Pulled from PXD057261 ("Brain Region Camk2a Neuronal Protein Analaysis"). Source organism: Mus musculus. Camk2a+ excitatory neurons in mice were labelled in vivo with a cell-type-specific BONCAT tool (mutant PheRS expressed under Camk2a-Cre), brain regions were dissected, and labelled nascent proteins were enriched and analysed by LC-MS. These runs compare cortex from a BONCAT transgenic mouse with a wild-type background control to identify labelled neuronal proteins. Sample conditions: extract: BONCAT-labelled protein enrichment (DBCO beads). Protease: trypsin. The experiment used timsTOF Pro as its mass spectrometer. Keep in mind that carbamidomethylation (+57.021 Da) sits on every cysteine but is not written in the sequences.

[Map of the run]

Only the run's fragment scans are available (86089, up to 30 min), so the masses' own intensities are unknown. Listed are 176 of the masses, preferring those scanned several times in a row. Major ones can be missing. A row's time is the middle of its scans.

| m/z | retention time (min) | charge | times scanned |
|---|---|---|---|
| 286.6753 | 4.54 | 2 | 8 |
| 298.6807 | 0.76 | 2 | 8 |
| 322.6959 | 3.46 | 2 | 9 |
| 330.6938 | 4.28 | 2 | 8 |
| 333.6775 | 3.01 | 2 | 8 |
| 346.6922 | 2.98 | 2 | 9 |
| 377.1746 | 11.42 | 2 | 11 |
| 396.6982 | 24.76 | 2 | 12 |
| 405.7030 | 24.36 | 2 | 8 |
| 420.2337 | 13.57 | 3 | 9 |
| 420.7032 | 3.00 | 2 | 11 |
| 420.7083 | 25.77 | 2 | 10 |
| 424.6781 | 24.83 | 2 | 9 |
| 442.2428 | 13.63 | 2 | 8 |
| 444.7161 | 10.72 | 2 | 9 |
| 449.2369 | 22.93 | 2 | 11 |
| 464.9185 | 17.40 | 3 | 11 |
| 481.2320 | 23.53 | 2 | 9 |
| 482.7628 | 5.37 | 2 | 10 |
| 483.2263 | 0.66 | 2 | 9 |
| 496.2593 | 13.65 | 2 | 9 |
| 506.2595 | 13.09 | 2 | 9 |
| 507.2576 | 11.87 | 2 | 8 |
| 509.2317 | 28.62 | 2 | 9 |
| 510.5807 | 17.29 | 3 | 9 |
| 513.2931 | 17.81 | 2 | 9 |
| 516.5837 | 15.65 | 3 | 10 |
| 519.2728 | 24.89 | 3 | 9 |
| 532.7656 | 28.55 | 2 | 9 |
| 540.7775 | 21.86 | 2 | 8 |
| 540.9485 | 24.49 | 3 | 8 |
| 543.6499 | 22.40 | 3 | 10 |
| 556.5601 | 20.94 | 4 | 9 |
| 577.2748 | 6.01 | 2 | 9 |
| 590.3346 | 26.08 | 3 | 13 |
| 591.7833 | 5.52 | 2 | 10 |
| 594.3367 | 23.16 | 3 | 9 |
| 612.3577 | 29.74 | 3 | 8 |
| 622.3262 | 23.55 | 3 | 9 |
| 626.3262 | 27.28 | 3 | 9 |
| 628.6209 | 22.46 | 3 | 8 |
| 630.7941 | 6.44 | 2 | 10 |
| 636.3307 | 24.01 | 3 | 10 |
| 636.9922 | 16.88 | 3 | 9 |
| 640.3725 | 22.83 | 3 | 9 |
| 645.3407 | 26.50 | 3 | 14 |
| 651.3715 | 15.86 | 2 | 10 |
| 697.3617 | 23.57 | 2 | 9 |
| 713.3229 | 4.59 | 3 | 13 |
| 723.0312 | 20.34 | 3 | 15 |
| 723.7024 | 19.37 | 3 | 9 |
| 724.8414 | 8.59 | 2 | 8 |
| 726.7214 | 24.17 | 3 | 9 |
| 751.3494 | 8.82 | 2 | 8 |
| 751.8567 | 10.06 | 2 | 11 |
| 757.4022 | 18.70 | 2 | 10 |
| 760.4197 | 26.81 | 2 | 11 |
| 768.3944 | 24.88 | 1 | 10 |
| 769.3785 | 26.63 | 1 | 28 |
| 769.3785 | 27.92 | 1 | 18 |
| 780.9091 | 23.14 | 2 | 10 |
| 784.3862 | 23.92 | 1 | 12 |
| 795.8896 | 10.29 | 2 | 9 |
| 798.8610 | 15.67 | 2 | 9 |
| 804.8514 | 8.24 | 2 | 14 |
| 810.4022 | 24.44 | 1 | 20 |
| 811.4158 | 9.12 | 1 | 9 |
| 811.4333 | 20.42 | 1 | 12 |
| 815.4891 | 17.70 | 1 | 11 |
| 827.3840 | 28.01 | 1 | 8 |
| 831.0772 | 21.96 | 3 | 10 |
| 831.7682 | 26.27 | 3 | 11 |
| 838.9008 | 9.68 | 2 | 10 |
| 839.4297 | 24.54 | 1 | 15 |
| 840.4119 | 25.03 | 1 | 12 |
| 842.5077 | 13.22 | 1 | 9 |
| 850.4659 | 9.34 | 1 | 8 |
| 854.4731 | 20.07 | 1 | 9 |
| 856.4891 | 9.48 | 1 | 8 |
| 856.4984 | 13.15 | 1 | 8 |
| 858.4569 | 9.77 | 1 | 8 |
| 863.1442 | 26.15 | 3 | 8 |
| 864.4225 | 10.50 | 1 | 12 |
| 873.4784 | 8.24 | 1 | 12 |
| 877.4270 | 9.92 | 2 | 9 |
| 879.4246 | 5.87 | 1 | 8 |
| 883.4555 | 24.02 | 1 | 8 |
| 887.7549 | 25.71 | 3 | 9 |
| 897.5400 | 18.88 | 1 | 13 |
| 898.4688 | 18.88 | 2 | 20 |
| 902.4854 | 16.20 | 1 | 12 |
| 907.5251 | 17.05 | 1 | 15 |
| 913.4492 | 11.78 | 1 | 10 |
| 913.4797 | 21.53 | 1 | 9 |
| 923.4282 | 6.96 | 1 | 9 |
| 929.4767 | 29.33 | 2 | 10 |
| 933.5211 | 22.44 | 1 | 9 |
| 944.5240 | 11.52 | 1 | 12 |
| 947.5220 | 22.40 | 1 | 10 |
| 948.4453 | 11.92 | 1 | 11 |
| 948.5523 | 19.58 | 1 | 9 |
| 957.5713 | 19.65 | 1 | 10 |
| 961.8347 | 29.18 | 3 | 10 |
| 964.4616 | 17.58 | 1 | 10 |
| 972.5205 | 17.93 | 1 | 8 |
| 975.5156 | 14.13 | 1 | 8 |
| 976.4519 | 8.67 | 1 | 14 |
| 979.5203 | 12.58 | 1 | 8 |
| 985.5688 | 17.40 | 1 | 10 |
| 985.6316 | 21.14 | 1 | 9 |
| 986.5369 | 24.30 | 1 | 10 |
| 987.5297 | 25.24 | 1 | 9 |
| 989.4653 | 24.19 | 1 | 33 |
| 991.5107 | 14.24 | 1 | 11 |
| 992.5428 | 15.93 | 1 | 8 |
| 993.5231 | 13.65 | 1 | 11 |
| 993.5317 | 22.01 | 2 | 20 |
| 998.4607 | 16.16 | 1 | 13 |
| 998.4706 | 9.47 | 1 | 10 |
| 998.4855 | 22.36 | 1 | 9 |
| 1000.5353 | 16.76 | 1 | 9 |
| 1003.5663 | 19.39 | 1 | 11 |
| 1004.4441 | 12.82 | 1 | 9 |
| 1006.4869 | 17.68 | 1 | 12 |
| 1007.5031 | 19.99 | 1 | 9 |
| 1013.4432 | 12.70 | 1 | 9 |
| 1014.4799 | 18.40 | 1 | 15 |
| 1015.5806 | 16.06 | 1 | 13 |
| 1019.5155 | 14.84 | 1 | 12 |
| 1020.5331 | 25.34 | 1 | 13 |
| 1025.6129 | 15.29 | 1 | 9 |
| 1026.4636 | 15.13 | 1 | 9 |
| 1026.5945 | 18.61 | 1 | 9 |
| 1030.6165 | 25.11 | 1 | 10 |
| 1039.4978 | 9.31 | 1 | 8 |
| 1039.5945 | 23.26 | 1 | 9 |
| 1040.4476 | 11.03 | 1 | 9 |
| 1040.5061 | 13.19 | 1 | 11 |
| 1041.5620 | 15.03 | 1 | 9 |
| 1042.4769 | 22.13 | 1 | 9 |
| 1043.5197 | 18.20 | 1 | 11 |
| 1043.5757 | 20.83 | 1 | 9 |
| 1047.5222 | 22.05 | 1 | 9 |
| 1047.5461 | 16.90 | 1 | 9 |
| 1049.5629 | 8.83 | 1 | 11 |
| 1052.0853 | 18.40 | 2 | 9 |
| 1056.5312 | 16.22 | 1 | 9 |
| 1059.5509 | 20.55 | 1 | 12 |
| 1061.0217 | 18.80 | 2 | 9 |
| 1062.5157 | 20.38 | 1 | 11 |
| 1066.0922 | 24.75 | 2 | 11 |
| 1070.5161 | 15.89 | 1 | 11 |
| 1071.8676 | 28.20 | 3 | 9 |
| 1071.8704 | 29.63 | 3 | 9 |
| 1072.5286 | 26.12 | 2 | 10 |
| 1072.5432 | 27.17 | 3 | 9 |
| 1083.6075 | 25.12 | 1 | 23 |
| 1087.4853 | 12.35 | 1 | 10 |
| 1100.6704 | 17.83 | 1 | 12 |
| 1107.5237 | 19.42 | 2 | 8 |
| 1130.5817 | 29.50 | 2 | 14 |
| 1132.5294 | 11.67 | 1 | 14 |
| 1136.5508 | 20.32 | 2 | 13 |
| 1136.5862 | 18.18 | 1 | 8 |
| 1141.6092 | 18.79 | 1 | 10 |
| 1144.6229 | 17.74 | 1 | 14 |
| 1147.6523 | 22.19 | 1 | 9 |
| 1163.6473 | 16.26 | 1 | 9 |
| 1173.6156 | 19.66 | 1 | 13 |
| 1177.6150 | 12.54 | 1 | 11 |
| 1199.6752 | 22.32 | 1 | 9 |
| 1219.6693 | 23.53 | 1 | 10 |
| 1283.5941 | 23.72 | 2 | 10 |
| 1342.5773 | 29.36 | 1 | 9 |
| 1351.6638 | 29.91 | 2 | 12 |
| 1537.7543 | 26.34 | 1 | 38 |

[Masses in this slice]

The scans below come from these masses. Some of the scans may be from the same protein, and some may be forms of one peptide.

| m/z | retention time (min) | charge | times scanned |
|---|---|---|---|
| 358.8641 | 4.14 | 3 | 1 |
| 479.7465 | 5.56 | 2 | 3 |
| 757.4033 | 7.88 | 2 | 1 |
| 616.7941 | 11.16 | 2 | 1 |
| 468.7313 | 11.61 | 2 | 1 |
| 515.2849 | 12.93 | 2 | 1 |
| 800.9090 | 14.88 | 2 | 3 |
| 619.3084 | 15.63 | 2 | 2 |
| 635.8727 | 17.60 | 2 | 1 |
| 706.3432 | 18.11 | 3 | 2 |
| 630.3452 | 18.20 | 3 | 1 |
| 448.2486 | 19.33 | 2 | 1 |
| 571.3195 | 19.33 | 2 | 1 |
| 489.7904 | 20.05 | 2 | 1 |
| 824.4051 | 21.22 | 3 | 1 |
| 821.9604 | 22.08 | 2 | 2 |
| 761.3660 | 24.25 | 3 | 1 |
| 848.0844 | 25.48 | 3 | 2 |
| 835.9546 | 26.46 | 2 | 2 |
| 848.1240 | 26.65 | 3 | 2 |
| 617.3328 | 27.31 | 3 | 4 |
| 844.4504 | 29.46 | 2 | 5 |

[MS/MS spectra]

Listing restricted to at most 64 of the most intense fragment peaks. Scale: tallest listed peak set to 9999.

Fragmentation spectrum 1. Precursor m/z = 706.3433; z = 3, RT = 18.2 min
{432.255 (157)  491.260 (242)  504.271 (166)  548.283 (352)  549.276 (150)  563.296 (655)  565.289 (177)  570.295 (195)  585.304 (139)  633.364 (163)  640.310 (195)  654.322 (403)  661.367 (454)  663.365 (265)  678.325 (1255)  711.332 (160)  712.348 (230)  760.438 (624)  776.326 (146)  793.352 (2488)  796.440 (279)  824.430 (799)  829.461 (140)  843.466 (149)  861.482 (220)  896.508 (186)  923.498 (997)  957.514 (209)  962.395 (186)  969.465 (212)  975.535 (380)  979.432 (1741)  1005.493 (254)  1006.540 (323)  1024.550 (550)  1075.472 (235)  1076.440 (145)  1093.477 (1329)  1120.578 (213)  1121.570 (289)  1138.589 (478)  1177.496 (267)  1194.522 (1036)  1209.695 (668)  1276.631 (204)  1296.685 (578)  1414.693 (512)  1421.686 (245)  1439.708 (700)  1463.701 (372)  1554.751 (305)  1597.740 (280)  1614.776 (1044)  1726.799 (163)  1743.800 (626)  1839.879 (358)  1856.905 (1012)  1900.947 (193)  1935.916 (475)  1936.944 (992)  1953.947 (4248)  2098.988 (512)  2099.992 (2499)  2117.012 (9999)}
Matched peaks: nothing assigned
Rank 1: not identified

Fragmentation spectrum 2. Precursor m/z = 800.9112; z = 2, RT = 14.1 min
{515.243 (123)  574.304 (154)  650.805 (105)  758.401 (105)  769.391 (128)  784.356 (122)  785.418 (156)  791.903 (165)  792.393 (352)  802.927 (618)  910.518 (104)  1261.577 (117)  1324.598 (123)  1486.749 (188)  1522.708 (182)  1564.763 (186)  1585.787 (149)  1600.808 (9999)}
Matched peaks: 1324.60 b11-NH3 | 791.90 precursor-H2O^2 | 792.39 precursor-NH3^2 | 1600.81 precursor
Rank 1: LIDIERDNEDQLK, 60%
From: Kinase suppressor of Ras 2 (Ksr2, Q3UVC0), if the peptide is right

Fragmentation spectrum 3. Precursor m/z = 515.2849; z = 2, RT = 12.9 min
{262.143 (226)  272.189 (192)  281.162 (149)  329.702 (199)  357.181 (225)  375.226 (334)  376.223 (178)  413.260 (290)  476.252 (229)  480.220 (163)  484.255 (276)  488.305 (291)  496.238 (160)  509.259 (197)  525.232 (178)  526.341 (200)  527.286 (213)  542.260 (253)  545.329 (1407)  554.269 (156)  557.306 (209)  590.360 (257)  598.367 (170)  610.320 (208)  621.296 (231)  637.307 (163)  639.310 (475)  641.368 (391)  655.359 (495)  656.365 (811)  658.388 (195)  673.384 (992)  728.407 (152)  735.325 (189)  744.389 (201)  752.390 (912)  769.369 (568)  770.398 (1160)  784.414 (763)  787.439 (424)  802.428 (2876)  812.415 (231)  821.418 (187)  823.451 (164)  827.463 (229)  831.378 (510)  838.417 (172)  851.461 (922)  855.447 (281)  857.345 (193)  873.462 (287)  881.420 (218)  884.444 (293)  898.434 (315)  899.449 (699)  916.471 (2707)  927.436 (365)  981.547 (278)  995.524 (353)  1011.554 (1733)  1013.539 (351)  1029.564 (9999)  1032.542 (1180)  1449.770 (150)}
Matched peaks: 262.14 y2 +DK | 375.23 y3 +L | 488.31 y4 +L | 545.33 y5 +G | 673.38 y6 +Q | 802.43 y7 +E | 916.47 y8 +N | 357.18 b3 +LNE | 542.26 b5 +QG | 656.37 y6-NH3 | 784.41 y7-H2O | 899.45 y8-NH3 | 525.23 b5-NH3 | 1029.56 precursor
Rank 1: LNEQGLLDK, 99%
From: Glutamate receptor 2 (Gria2, P23819)

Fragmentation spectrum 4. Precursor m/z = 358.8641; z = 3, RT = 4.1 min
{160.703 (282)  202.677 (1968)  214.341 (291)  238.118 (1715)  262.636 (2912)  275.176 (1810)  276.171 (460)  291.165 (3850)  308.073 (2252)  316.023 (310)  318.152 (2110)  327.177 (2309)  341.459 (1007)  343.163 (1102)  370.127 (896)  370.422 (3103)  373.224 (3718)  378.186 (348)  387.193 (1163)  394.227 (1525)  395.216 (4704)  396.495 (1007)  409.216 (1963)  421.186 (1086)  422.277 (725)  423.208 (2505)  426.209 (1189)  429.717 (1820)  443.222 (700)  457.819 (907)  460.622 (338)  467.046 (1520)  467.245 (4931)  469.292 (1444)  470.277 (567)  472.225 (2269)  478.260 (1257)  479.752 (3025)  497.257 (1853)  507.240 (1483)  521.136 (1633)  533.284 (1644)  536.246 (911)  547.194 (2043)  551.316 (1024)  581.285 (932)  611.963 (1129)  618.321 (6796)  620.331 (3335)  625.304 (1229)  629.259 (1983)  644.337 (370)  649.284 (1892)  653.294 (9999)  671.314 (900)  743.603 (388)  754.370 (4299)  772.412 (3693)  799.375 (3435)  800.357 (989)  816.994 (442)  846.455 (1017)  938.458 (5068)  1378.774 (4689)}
Matched peaks: 422.28 y3 +FKK | 551.32 y4 +E | 409.22 y6^2 +HE | 395.22 b3 +TRH | 262.64 b4^2 +E | 653.29 b5 +E | 800.36 b6 +F | 478.26 y7-H2O^2 | 378.19 b3-NH3 | 507.24 b4-NH3 | 318.15 b5-H2O^2 | 625.30 a5 | 423.21 internal-RHE
Rank 1: TRHEEFKK, 90%
From: Nucleobindin-2 (Nucb2, P81117)

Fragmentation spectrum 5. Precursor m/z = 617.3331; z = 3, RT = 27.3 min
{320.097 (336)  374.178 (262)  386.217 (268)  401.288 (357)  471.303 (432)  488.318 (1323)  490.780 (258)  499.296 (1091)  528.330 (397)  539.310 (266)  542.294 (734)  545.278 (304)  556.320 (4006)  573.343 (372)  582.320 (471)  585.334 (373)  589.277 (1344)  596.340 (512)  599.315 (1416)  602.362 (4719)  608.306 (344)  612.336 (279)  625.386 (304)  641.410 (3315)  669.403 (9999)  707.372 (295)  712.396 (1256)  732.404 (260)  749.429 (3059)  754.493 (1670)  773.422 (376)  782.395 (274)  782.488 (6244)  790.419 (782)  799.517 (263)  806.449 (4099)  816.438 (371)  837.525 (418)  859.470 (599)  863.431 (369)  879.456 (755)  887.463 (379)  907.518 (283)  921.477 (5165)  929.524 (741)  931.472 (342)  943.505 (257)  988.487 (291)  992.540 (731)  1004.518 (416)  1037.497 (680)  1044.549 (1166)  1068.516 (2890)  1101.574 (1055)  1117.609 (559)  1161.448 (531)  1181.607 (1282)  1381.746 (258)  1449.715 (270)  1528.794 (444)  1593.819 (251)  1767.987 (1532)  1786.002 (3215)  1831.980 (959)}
Matched peaks: 401.29 y3 +LLR | 488.32 y4 +S | 602.36 y5 +N | 749.43 y6 +F | 806.45 y7 +G | 921.48 y8 +D | 1068.52 y9 +M(+15.99) | 1181.61 y10 +L | 386.22 b3 +RTQ | 499.30 b4 +L | 556.32 b5 +G | 669.40 b6 +L | 782.49 b7 +L | 929.52 b8 +M(+15.99) | 1044.55 b9 +D | 1101.57 b10 +G | 1449.72 b13 +FNS | 585.33 y5-NH3 | 732.40 y6-NH3 | 1004.52 y9-CH4SO | 471.30 a4 | 641.41 a6 | 754.49 a7
Rank 1: RTQLGLLM(+15.99)DGFNSLLR, 99%
From: Phosphatidylinositol-3-phosphatase SAC1 (Sacm1l, Q9EP69)
Likely interfering peptide: PLPQGDVTALFLGPPGSGK [z=3] - 542.29 y6 | 599.32 y7 | 608.31 b6 | 707.37 b7 | 712.40 y8 | 859.47 y9 | 879.46 b9 | 992.54 b10

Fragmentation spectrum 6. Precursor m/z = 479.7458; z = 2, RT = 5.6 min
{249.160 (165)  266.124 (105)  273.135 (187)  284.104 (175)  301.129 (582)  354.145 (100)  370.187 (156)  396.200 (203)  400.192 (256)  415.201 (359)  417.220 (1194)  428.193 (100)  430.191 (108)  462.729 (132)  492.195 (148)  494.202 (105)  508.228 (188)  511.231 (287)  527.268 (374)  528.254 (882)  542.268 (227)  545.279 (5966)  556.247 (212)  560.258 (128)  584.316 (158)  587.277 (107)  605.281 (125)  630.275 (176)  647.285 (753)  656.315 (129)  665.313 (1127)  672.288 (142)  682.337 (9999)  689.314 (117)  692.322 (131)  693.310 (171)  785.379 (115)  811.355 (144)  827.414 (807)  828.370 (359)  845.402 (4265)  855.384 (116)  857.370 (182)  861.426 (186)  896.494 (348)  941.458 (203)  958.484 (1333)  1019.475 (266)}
Matched peaks: 417.22 y3 +NQR | 545.28 y4 +Q | 682.34 y5 +H | 845.40 y6 +Y | 542.27 b4 | 656.32 b5 +N | 400.19 y3-NH3 | 527.27 y4-H2O | 528.25 y4-NH3 | 665.31 y5-NH3 | 828.37 y6-NH3 | 396.20 b3-H2O | 249.16 a2 | 958.48 precursor | 266.12 internal-HQ | 273.14 internal-YH-CO | 301.13 internal-YH | 508.23 internal-HQNQ
Rank 1: IYHQNQR, 99%
From: A-type voltage-gated potassium channel KCND2 (Kcnd2, Q9Z0V2) (or a close relative)

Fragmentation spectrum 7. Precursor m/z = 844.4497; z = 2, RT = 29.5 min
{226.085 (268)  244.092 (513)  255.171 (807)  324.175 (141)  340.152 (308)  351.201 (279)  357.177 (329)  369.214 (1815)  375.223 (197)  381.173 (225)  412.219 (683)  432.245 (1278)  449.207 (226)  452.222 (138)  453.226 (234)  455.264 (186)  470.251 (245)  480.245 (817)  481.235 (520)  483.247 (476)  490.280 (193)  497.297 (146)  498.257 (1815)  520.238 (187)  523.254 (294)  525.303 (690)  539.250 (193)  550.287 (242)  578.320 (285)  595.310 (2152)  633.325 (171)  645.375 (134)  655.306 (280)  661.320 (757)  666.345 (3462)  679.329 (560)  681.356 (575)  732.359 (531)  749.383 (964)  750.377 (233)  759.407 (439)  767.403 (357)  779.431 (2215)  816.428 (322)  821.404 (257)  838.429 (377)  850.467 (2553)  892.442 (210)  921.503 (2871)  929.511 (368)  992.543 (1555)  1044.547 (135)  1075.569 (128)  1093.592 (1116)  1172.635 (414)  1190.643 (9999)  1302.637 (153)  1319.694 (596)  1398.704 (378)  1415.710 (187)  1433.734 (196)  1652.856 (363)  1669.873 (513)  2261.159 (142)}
Matched peaks: nothing assigned
Rank 1: unassigned

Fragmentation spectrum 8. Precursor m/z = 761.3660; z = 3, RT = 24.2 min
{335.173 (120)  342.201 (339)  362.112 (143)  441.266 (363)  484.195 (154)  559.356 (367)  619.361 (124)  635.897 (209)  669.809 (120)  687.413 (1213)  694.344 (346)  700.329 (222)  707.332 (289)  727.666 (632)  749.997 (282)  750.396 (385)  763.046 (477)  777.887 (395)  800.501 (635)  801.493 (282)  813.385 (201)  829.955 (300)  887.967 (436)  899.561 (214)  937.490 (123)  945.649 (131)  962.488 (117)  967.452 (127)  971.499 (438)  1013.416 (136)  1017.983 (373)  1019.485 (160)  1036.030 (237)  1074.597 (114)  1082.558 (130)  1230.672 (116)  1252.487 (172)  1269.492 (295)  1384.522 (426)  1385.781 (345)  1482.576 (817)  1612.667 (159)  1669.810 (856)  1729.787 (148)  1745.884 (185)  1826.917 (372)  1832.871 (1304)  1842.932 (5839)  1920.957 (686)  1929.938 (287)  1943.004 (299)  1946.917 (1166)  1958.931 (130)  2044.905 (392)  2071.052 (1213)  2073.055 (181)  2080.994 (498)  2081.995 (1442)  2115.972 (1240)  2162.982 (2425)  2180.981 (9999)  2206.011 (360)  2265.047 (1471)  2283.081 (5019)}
Matched peaks: 559.36 y5 | 687.41 y6 +Q | 800.50 y7 +I | 899.56 y8 +V | 1385.78 y12 | 829.96 y14^2 +CL | 1920.96 y16 +M(+15.99)D | 2080.99 y17 +C | 362.11 b3 +SNC | 1482.58 b12
Rank 1: SNCM(+15.99)DCLDRTNVIQSLLAR, 90%
From: Phosphatidylinositol-3-phosphatase SAC1 (Sacm1l, Q9EP69)

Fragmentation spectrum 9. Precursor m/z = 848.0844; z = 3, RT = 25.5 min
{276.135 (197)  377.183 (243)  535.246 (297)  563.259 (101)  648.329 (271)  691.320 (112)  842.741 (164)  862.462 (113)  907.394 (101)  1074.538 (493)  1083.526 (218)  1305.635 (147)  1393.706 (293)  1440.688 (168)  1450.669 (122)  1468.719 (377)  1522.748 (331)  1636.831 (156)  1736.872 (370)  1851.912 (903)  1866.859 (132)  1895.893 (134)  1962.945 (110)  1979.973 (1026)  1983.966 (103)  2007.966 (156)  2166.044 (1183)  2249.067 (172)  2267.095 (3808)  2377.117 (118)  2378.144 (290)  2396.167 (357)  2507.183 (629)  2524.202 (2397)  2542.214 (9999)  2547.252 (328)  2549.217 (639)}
Matched peaks: 535.25 y5 | 648.33 y6 +L | 862.46 y8 +TL | 1074.54 y10 +PD | 1393.71 y12 +RY | 1522.75 y13 +E | 1736.87 y15 +TL | 1851.91 y16 +D | 1979.97 y17 +Q | 2166.04 y18 +W | 1083.53 y18^2 | 2267.10 y19 +T | 276.14 b2 +FQ | 377.18 b3 +T | 563.26 b4 +W | 691.32 b5 +Q | 907.39 b7 +DT | 1305.64 b10 +LER | 2007.97 b16 | 1962.95 y17-NH3 | 2249.07 y19-H2O | 2377.12 y20-H2O | 2378.14 y20-NH3 | 1450.67 b11-H2O | 2542.21 precursor
Rank 1: FQTWQDTLERYPDTLLGSSER, 99%
From: A-type voltage-gated potassium channel KCND2 (Kcnd2, Q9Z0V2)

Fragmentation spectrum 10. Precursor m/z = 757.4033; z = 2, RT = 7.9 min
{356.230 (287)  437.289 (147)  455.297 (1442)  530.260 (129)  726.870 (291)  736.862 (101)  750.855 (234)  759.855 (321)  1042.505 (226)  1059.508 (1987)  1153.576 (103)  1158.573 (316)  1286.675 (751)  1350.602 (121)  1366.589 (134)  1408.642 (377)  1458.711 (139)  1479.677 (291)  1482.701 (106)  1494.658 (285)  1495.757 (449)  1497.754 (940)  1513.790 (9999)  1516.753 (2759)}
Matched peaks: 1059.51 y10 | 530.26 y10^2 | 1158.57 y11 +V | 1286.68 y12 +K | 356.23 b3 +NLK | 455.30 b4 +V | 437.29 b4-H2O | 1513.79 precursor
Rank 1: NLKVPSGQNAETQK, 60%
From: N-alpha-acetyltransferase 50 (Naa50, Q6PGB6), if the peptide is right

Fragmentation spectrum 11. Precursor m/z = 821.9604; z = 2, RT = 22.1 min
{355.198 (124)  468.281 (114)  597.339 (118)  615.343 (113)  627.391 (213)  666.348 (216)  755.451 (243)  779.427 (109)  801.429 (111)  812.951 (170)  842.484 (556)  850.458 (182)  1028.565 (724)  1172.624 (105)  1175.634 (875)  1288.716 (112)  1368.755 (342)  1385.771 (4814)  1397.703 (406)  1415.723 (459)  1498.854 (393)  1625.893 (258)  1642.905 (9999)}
Matched peaks: 627.39 y5 | 755.45 y6 +Q | 842.48 y7 +S | 1028.57 y8 +W | 1175.63 y9 +F | 1288.72 y10 +I | 1385.77 y11 +P | 1498.85 y12 +I | 355.20 b4 | 468.28 b5 +I | 801.43 b7 +FW | 1172.62 b10 +SQR | 1368.76 y11-NH3 | 597.34 b6-H2O | 812.95 precursor-H2O^2 | 1642.91 precursor
Rank 1: GSIPIFWSQRPNLK, 99%
From: Phosphatidylinositol-3-phosphatase SAC1 (Sacm1l, Q9EP69)

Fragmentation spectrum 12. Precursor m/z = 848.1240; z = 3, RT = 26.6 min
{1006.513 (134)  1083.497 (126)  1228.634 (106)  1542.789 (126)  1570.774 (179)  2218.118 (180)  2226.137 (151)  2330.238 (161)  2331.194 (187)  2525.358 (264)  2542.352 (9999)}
Matched peaks: 2330.24 y20 | 1228.63 b10 | 1570.77 b13 +NDI | 1006.51 b17^2 | 2226.14 b19 +IT | 1542.79 a13 | 2542.35 precursor
Rank 1: VILDCERDKVNDIVDQVITIGK, 60%
From: Glutamate receptor 2 (Gria2, P23819), if the peptide is right

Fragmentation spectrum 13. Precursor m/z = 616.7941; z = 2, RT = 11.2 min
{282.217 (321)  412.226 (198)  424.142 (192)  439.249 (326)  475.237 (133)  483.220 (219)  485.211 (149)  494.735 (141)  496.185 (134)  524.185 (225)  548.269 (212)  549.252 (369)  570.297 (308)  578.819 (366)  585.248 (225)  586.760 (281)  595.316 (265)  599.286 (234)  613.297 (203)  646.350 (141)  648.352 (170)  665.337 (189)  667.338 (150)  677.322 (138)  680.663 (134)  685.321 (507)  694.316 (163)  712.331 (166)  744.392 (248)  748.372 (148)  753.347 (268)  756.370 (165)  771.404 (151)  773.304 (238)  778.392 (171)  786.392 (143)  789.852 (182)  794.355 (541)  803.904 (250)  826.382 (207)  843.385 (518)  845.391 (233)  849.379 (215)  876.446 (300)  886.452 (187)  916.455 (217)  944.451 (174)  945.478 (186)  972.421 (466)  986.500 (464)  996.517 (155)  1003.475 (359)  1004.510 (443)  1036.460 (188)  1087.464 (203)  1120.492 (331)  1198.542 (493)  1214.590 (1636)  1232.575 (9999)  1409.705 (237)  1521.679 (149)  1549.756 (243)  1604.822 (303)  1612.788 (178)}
Matched peaks: nothing assigned
Rank 1: no peptide assigned

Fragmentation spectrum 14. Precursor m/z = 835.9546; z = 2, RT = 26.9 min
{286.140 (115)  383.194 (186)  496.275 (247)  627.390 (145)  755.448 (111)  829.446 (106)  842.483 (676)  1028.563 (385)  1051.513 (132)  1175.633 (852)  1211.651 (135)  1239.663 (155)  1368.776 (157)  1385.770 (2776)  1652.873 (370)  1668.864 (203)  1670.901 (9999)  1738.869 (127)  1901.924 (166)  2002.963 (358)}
Relative to scan 11, this peptide measures about 27.99 Da heavier. The peaks in common include scan 11's y5, y6, y7, y8, y9 and y11. Moved by the same mass: scan 11's b4 to 383.19, b5 to 496.28.
Matched peaks: 627.39 y5 | 755.45 y6 +Q | 842.48 y7 +S | 1028.56 y8 +W | 1175.63 y9 +F | 1385.77 y11 +PI | 286.14 b3 +(+27.99)-GSI | 383.19 b4 +P | 496.28 b5 +I | 1670.90 precursor
Rank 1: (+27.99)-GSIPIFWSQRPNLK, 80%
From: Phosphatidylinositol-3-phosphatase SAC1 (Sacm1l, Q9EP69), if the peptide is right

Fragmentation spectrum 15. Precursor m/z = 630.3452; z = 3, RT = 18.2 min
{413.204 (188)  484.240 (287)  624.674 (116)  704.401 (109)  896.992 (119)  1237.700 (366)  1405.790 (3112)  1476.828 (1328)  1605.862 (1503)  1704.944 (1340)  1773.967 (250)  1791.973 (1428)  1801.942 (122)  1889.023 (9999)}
Matched peaks: 1237.70 y11 | 1405.79 y13 +PA | 1476.83 y14 +A | 1605.86 y15 +E | 1704.94 y16 +V | 1791.97 y17 +S | 413.20 b4 | 484.24 b5 +A | 1773.97 y17-H2O | 624.67 precursor-NH3^3 | 1889.02 precursor
Rank 1: PSVEAPAPPRPTATQLTR, 90%
From: Mitochondrial glutamate carrier 1 (Slc25a22, Q9D6M3)

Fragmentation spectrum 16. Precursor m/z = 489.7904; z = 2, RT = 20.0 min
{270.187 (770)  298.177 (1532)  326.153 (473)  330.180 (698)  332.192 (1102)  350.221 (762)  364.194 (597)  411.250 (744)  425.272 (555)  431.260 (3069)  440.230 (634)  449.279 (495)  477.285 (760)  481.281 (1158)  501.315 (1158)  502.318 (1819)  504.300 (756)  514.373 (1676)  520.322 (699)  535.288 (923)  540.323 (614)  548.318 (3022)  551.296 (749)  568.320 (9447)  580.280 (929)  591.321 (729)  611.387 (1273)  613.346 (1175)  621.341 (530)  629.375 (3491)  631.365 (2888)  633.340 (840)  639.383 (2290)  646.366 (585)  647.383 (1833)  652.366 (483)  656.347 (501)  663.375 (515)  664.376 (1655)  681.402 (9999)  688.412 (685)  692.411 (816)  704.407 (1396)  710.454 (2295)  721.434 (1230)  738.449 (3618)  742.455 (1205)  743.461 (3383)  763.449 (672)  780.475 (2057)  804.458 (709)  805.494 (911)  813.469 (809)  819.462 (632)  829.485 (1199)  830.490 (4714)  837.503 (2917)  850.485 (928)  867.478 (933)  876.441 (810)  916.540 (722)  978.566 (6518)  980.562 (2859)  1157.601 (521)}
Matched peaks: 332.19 y3 +GQK | 431.26 y4 +V | 568.32 y5 +H | 681.40 y6 +L | 780.48 y7 +V | 298.18 b3 +(+27.99)-LGV | 548.32 b5 +LH | 647.38 b6 +V | 704.41 b7 +G | 551.30 y5-NH3 | 664.38 y6-NH3 | 763.45 y7-NH3 | 629.38 b6-H2O | 520.32 a5 | 481.28 precursor-NH3^2 | 978.57 precursor
Rank 1: (+27.99)-LGVLHVGQK, 85%
From: Phosphatidylinositol-3-phosphatase SAC1 (Sacm1l, Q9EP69)

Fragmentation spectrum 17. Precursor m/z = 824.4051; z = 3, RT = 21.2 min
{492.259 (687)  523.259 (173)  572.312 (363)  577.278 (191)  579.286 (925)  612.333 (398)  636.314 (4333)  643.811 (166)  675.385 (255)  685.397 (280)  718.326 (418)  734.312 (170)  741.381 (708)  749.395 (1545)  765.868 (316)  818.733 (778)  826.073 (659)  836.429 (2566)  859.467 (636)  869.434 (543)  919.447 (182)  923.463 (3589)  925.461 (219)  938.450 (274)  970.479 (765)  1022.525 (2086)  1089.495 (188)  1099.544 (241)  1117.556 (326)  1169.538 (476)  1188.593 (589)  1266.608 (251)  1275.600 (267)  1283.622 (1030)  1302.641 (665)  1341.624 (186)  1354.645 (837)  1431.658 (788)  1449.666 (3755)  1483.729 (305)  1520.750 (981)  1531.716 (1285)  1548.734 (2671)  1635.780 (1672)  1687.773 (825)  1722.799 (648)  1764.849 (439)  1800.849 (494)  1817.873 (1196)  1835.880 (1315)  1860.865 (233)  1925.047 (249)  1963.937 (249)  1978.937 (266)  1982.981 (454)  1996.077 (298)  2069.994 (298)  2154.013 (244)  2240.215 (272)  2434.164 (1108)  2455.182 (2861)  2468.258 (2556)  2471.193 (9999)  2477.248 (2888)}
Matched peaks: 492.26 y4 | 579.29 y5 +S | 636.31 y6 +G | 749.40 y7 +L | 836.43 y8 +S | 923.46 y9 +S | 1022.53 y10 +V | 1283.62 y12 +NM(+15.99) | 1354.65 y13 +A | 2069.99 y19 | 1099.54 y20^2 +K | 612.33 b6 | 741.38 b7 +E | 869.43 b8 +Q | 970.48 b9 +T | 1117.56 b10 +F | 1188.59 b11 +A | 1302.64 b12 +N | 1449.67 b13 +M(+15.99) | 1548.73 b14 +V | 1635.78 b15 +S | 1722.80 b16 +S | 1835.88 b17 +L | 572.31 y6-CH4SO | 685.40 y7-CH4SO | 859.47 y9-CH4SO | 1431.66 b13-H2O | 1531.72 b14-NH3 | 765.87 b14-H2O^2 | 1817.87 b17-H2O | 938.45 b18-NH3^2 | 818.73 precursor-NH3^3 | 2471.19 precursor
Rank 1: GSEKPLEQTFANM(+15.99)VSSLGSGM(+15.99)IR, 99%
From: Phosphatidylinositol-3-phosphatase SAC1 (Sacm1l, Q9EP69)

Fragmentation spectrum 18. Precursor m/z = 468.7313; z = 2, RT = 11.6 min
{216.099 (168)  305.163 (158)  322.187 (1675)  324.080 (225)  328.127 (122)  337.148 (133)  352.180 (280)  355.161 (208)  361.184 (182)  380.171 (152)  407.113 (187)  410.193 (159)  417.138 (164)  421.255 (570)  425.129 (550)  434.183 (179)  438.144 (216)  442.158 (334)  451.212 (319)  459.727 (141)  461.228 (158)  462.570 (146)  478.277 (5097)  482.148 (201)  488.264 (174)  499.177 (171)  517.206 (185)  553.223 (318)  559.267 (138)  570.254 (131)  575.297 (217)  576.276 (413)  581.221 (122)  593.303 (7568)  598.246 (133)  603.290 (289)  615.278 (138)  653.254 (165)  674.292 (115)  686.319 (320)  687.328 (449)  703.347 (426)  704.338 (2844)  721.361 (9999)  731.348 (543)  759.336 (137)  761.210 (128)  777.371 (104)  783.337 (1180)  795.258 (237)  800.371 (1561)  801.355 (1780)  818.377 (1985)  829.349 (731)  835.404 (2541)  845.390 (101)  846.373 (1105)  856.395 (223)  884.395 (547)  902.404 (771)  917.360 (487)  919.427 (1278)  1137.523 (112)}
Matched peaks: 322.19 y2 +FR | 421.26 y3 +V | 478.28 y4 +G | 593.30 y5 +D | 721.36 y6 +Q | 361.18 y6^2 | 835.40 y7 +N | 216.10 b2 +TN | 615.28 b6 | 305.16 y2-NH3 | 575.30 y5-H2O | 576.28 y5-NH3 | 703.35 y6-H2O | 704.34 y6-NH3 | 352.18 y6-H2O^2 | 818.38 y7-NH3 | 442.16 b4-NH3 | 499.18 b5-NH3 | 598.25 b6-NH3 | 459.73 precursor-H2O^2
Rank 1: TNQDGVFR, 99%
From: Phosphatidylinositol-3-phosphatase SAC1 (Sacm1l, Q9EP69)

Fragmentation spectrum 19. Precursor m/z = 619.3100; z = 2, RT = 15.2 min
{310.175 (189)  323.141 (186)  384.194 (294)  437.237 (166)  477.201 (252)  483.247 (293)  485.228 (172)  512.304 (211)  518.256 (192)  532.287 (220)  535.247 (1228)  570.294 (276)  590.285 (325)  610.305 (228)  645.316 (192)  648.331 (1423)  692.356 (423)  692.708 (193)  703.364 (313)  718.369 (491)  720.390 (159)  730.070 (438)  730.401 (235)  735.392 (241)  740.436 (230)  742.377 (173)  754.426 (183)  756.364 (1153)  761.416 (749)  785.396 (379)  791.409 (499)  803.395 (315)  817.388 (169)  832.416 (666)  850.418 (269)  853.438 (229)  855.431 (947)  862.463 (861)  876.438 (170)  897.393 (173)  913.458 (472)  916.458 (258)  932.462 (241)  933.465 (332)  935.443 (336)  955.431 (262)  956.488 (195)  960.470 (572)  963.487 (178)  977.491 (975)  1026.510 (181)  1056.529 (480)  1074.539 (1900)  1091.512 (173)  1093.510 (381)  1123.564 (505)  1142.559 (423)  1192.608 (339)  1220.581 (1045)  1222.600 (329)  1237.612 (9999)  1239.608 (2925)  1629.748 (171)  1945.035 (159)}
Compared with scan 9, this peptide measures about 1304.63 Da lighter. Shared peaks include scan 9's y5, y6, y8 and y10.
Matched peaks: 535.25 y5 | 648.33 y6 +L | 761.42 y7 +L | 862.46 y8 +T | 977.49 y9 +D | 1074.54 y10 +P | 477.20 b4 | 590.29 b5 +L | 703.36 b6 +L | 960.47 y9-NH3 | 1056.53 y10-H2O | 742.38 b7-H2O | 610.31 precursor-H2O^2 | 1237.61 precursor
Rank 1: YPDTLLGSSER, 99%
From: A-type voltage-gated potassium channel KCND2 (Kcnd2, Q9Z0V2)

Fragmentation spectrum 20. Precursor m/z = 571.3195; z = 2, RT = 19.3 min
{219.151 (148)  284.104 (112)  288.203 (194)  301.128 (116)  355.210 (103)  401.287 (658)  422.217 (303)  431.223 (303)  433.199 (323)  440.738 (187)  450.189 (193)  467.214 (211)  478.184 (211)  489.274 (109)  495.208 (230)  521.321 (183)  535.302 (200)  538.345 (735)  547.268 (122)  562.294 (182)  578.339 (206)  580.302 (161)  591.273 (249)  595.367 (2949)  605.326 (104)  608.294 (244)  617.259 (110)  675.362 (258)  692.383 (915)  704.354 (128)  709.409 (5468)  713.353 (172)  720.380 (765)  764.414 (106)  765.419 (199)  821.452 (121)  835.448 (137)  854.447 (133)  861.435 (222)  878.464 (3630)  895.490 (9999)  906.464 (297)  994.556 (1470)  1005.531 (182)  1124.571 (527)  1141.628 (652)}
Matched peaks: 288.20 y2 +LR | 401.29 y3 +L | 538.35 y4 +H | 595.37 y5 +G | 709.41 y6 +N | 355.21 y6^2 | 895.49 y7 +W | 994.56 y8 +V | 547.27 b4 | 521.32 y4-NH3 | 578.34 y5-NH3 | 692.38 y6-NH3 | 878.46 y7-NH3 | 489.27 y8-NH3^2 | 219.15 a2 | 1141.63 precursor | 301.13 internal-WN | 422.22 internal-NGHL | 495.21 internal-WNGH
Rank 1: FVWNGHLLR, 99%
From: Phosphatidylinositol-3-phosphatase SAC1 (Sacm1l, Q9EP69)

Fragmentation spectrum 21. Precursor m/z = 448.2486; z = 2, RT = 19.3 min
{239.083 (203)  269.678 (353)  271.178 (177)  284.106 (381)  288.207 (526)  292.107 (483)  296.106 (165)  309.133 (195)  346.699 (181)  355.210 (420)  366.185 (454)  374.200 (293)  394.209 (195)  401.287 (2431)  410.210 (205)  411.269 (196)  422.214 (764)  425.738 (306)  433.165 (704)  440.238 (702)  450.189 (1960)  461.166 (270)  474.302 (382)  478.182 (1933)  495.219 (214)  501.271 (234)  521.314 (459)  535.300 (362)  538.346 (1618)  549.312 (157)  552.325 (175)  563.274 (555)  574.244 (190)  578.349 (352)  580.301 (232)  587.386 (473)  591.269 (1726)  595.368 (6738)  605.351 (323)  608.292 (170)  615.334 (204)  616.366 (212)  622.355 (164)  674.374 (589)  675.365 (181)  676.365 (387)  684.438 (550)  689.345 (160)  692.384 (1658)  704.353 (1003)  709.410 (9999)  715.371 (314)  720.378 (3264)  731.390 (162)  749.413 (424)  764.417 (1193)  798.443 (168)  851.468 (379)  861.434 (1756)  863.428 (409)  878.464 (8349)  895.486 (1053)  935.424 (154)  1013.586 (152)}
Relative to scan 20, the neutral mass is about 246.14 Da lighter. Recurring here: that scan's y2, y3, y4, y5, y6 and y6^2.
Matched peaks: 288.21 y2 +LR | 401.29 y3 +L | 538.35 y4 +H | 269.68 y4^2 | 595.37 y5 +G | 709.41 y6 +N | 355.21 y6^2 | 608.29 b5 | 271.18 y2-NH3 | 521.31 y4-NH3 | 578.35 y5-NH3 | 692.38 y6-NH3 | 346.70 y6-NH3^2 | 284.11 b2-NH3 | 478.18 b4-NH3 | 591.27 b5-NH3 | 704.35 b6-NH3 | 580.30 a5 | 895.49 precursor | 309.13 internal-NGH | 422.21 internal-NGHL
Rank 1: WNGHLLR, 99%
From: Phosphatidylinositol-3-phosphatase SAC1 (Sacm1l, Q9EP69)

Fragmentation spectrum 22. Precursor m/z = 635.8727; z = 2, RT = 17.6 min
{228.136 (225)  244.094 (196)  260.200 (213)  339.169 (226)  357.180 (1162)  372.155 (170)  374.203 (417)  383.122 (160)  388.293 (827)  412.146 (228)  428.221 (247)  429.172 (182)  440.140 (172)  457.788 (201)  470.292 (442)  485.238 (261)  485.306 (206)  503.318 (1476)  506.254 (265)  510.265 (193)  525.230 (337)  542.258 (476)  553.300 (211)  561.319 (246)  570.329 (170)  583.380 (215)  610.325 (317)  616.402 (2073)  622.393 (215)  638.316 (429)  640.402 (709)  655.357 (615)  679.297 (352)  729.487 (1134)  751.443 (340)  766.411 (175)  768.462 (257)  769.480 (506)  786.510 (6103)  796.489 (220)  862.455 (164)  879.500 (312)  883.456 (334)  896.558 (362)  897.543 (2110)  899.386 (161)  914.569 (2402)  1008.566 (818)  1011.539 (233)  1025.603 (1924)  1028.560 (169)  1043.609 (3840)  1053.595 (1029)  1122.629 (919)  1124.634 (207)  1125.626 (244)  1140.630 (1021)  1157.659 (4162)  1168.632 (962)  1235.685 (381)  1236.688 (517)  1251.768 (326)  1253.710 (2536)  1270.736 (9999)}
Against scan 3, the neutral mass is about 241.18 Da heavier. Shared peaks include that scan's b3 and b5. Moved by the same mass: scan 3's y2 to 503.32 (y4 here), y3 to 616.40 (y5 here), y4 to 729.49 (y6 here), y5 to 786.51 (y7 here), y6 to 914.57 (y8 here).
Matched peaks: 260.20 y2 +LK | 388.29 y3 +K | 503.32 y4 +D | 616.40 y5 +L | 729.49 y6 +L | 786.51 y7 +G | 914.57 y8 +Q | 457.79 y8^2 | 1043.61 y9 +E | 1157.66 y10 +N | 228.14 b2 +LN | 357.18 b3 +E | 485.24 b4 +Q | 542.26 b5 +G | 883.46 b8 +LLD | 1011.54 b9 +K | 1124.63 b10 +L | 485.31 y4-H2O | 769.48 y7-NH3 | 896.56 y8-H2O | 897.54 y8-NH3 | 1025.60 y9-H2O | 1140.63 y10-NH3 | 570.33 y10-H2O^2 | 339.17 b3-H2O | 525.23 b5-NH3 | 638.32 b6-NH3 | 1270.74 precursor | 244.09 internal-NE | 372.16 internal-NEQ | 429.17 internal-NEQG
Rank 1: LNEQGLLDKLK, 99%
From: Glutamate receptor 2 (Gria2, P23819)

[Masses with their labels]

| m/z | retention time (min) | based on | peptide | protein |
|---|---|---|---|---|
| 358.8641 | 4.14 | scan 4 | TRHEEFKK | Nucb2 |
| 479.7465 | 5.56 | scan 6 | IYHQNQR | Kcnd2 (or a close relative) |
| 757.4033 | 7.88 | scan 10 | NLKVPSGQNAETQK (uncertain) | Naa50, if the peptide is right |
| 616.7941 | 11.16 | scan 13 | not assigned | - |
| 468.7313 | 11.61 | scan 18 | TNQDGVFR | Sacm1l |
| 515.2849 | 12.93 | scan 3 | LNEQGLLDK | Gria2 |
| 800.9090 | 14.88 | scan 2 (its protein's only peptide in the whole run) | LIDIERDNEDQLK (uncertain) | Ksr2, if the peptide is right (rests on one peptide) |
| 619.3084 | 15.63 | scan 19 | YPDTLLGSSER | Kcnd2 |
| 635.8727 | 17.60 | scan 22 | LNEQGLLDKLK | Gria2 |
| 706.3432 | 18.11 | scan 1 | not assigned | - |
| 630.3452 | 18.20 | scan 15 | PSVEAPAPPRPTATQLTR | Slc25a22 |
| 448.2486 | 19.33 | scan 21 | WNGHLLR | Sacm1l |
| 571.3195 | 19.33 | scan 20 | FVWNGHLLR | Sacm1l |
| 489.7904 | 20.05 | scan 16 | (+27.99)-LGVLHVGQK | Sacm1l |
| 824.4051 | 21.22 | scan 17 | GSEKPLEQTFANM(+15.99)VSSLGSGM(+15.99)IR | Sacm1l |
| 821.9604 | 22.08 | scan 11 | GSIPIFWSQRPNLK | Sacm1l |
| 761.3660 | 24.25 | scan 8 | SNCM(+15.99)DCLDRTNVIQSLLAR | Sacm1l |
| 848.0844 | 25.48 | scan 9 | FQTWQDTLERYPDTLLGSSER | Kcnd2 |
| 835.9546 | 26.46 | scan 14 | (+27.99)-GSIPIFWSQRPNLK (uncertain) | Sacm1l, if the peptide is right |
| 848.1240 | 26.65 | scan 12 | VILDCERDKVNDIVDQVITIGK (uncertain) | Gria2, if the peptide is right |
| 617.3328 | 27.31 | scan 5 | RTQLGLLM(+15.99)DGFNSLLR | Sacm1l |
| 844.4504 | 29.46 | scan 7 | not assigned | - |

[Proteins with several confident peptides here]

- Scans 3 and 22: 2 peptides of Glutamate receptor 2 (Gria2, P23819). These scans cover residues 774-784 of its 883 residues. Scan 12 may belong here too.
- Scans 5, 8, 11, 16, 17, 18, 20 and 21: 8 peptides of Phosphatidylinositol-3-phosphatase SAC1 (Sacm1l, Q9EP69). These scans cover residues 166-174, 258-271, 312-334, 379-405, 415-423 and 465-480 of its 587 residues. Scan 14 may belong here too.
- Scans 6, 9 and 19: 3 peptides of A-type voltage-gated potassium channel KCND2 (Kcnd2, Q9Z0V2). These scans cover residues 52-72 and 412-418 of its 630 residues. 1 of the peptides could also come from a close relative.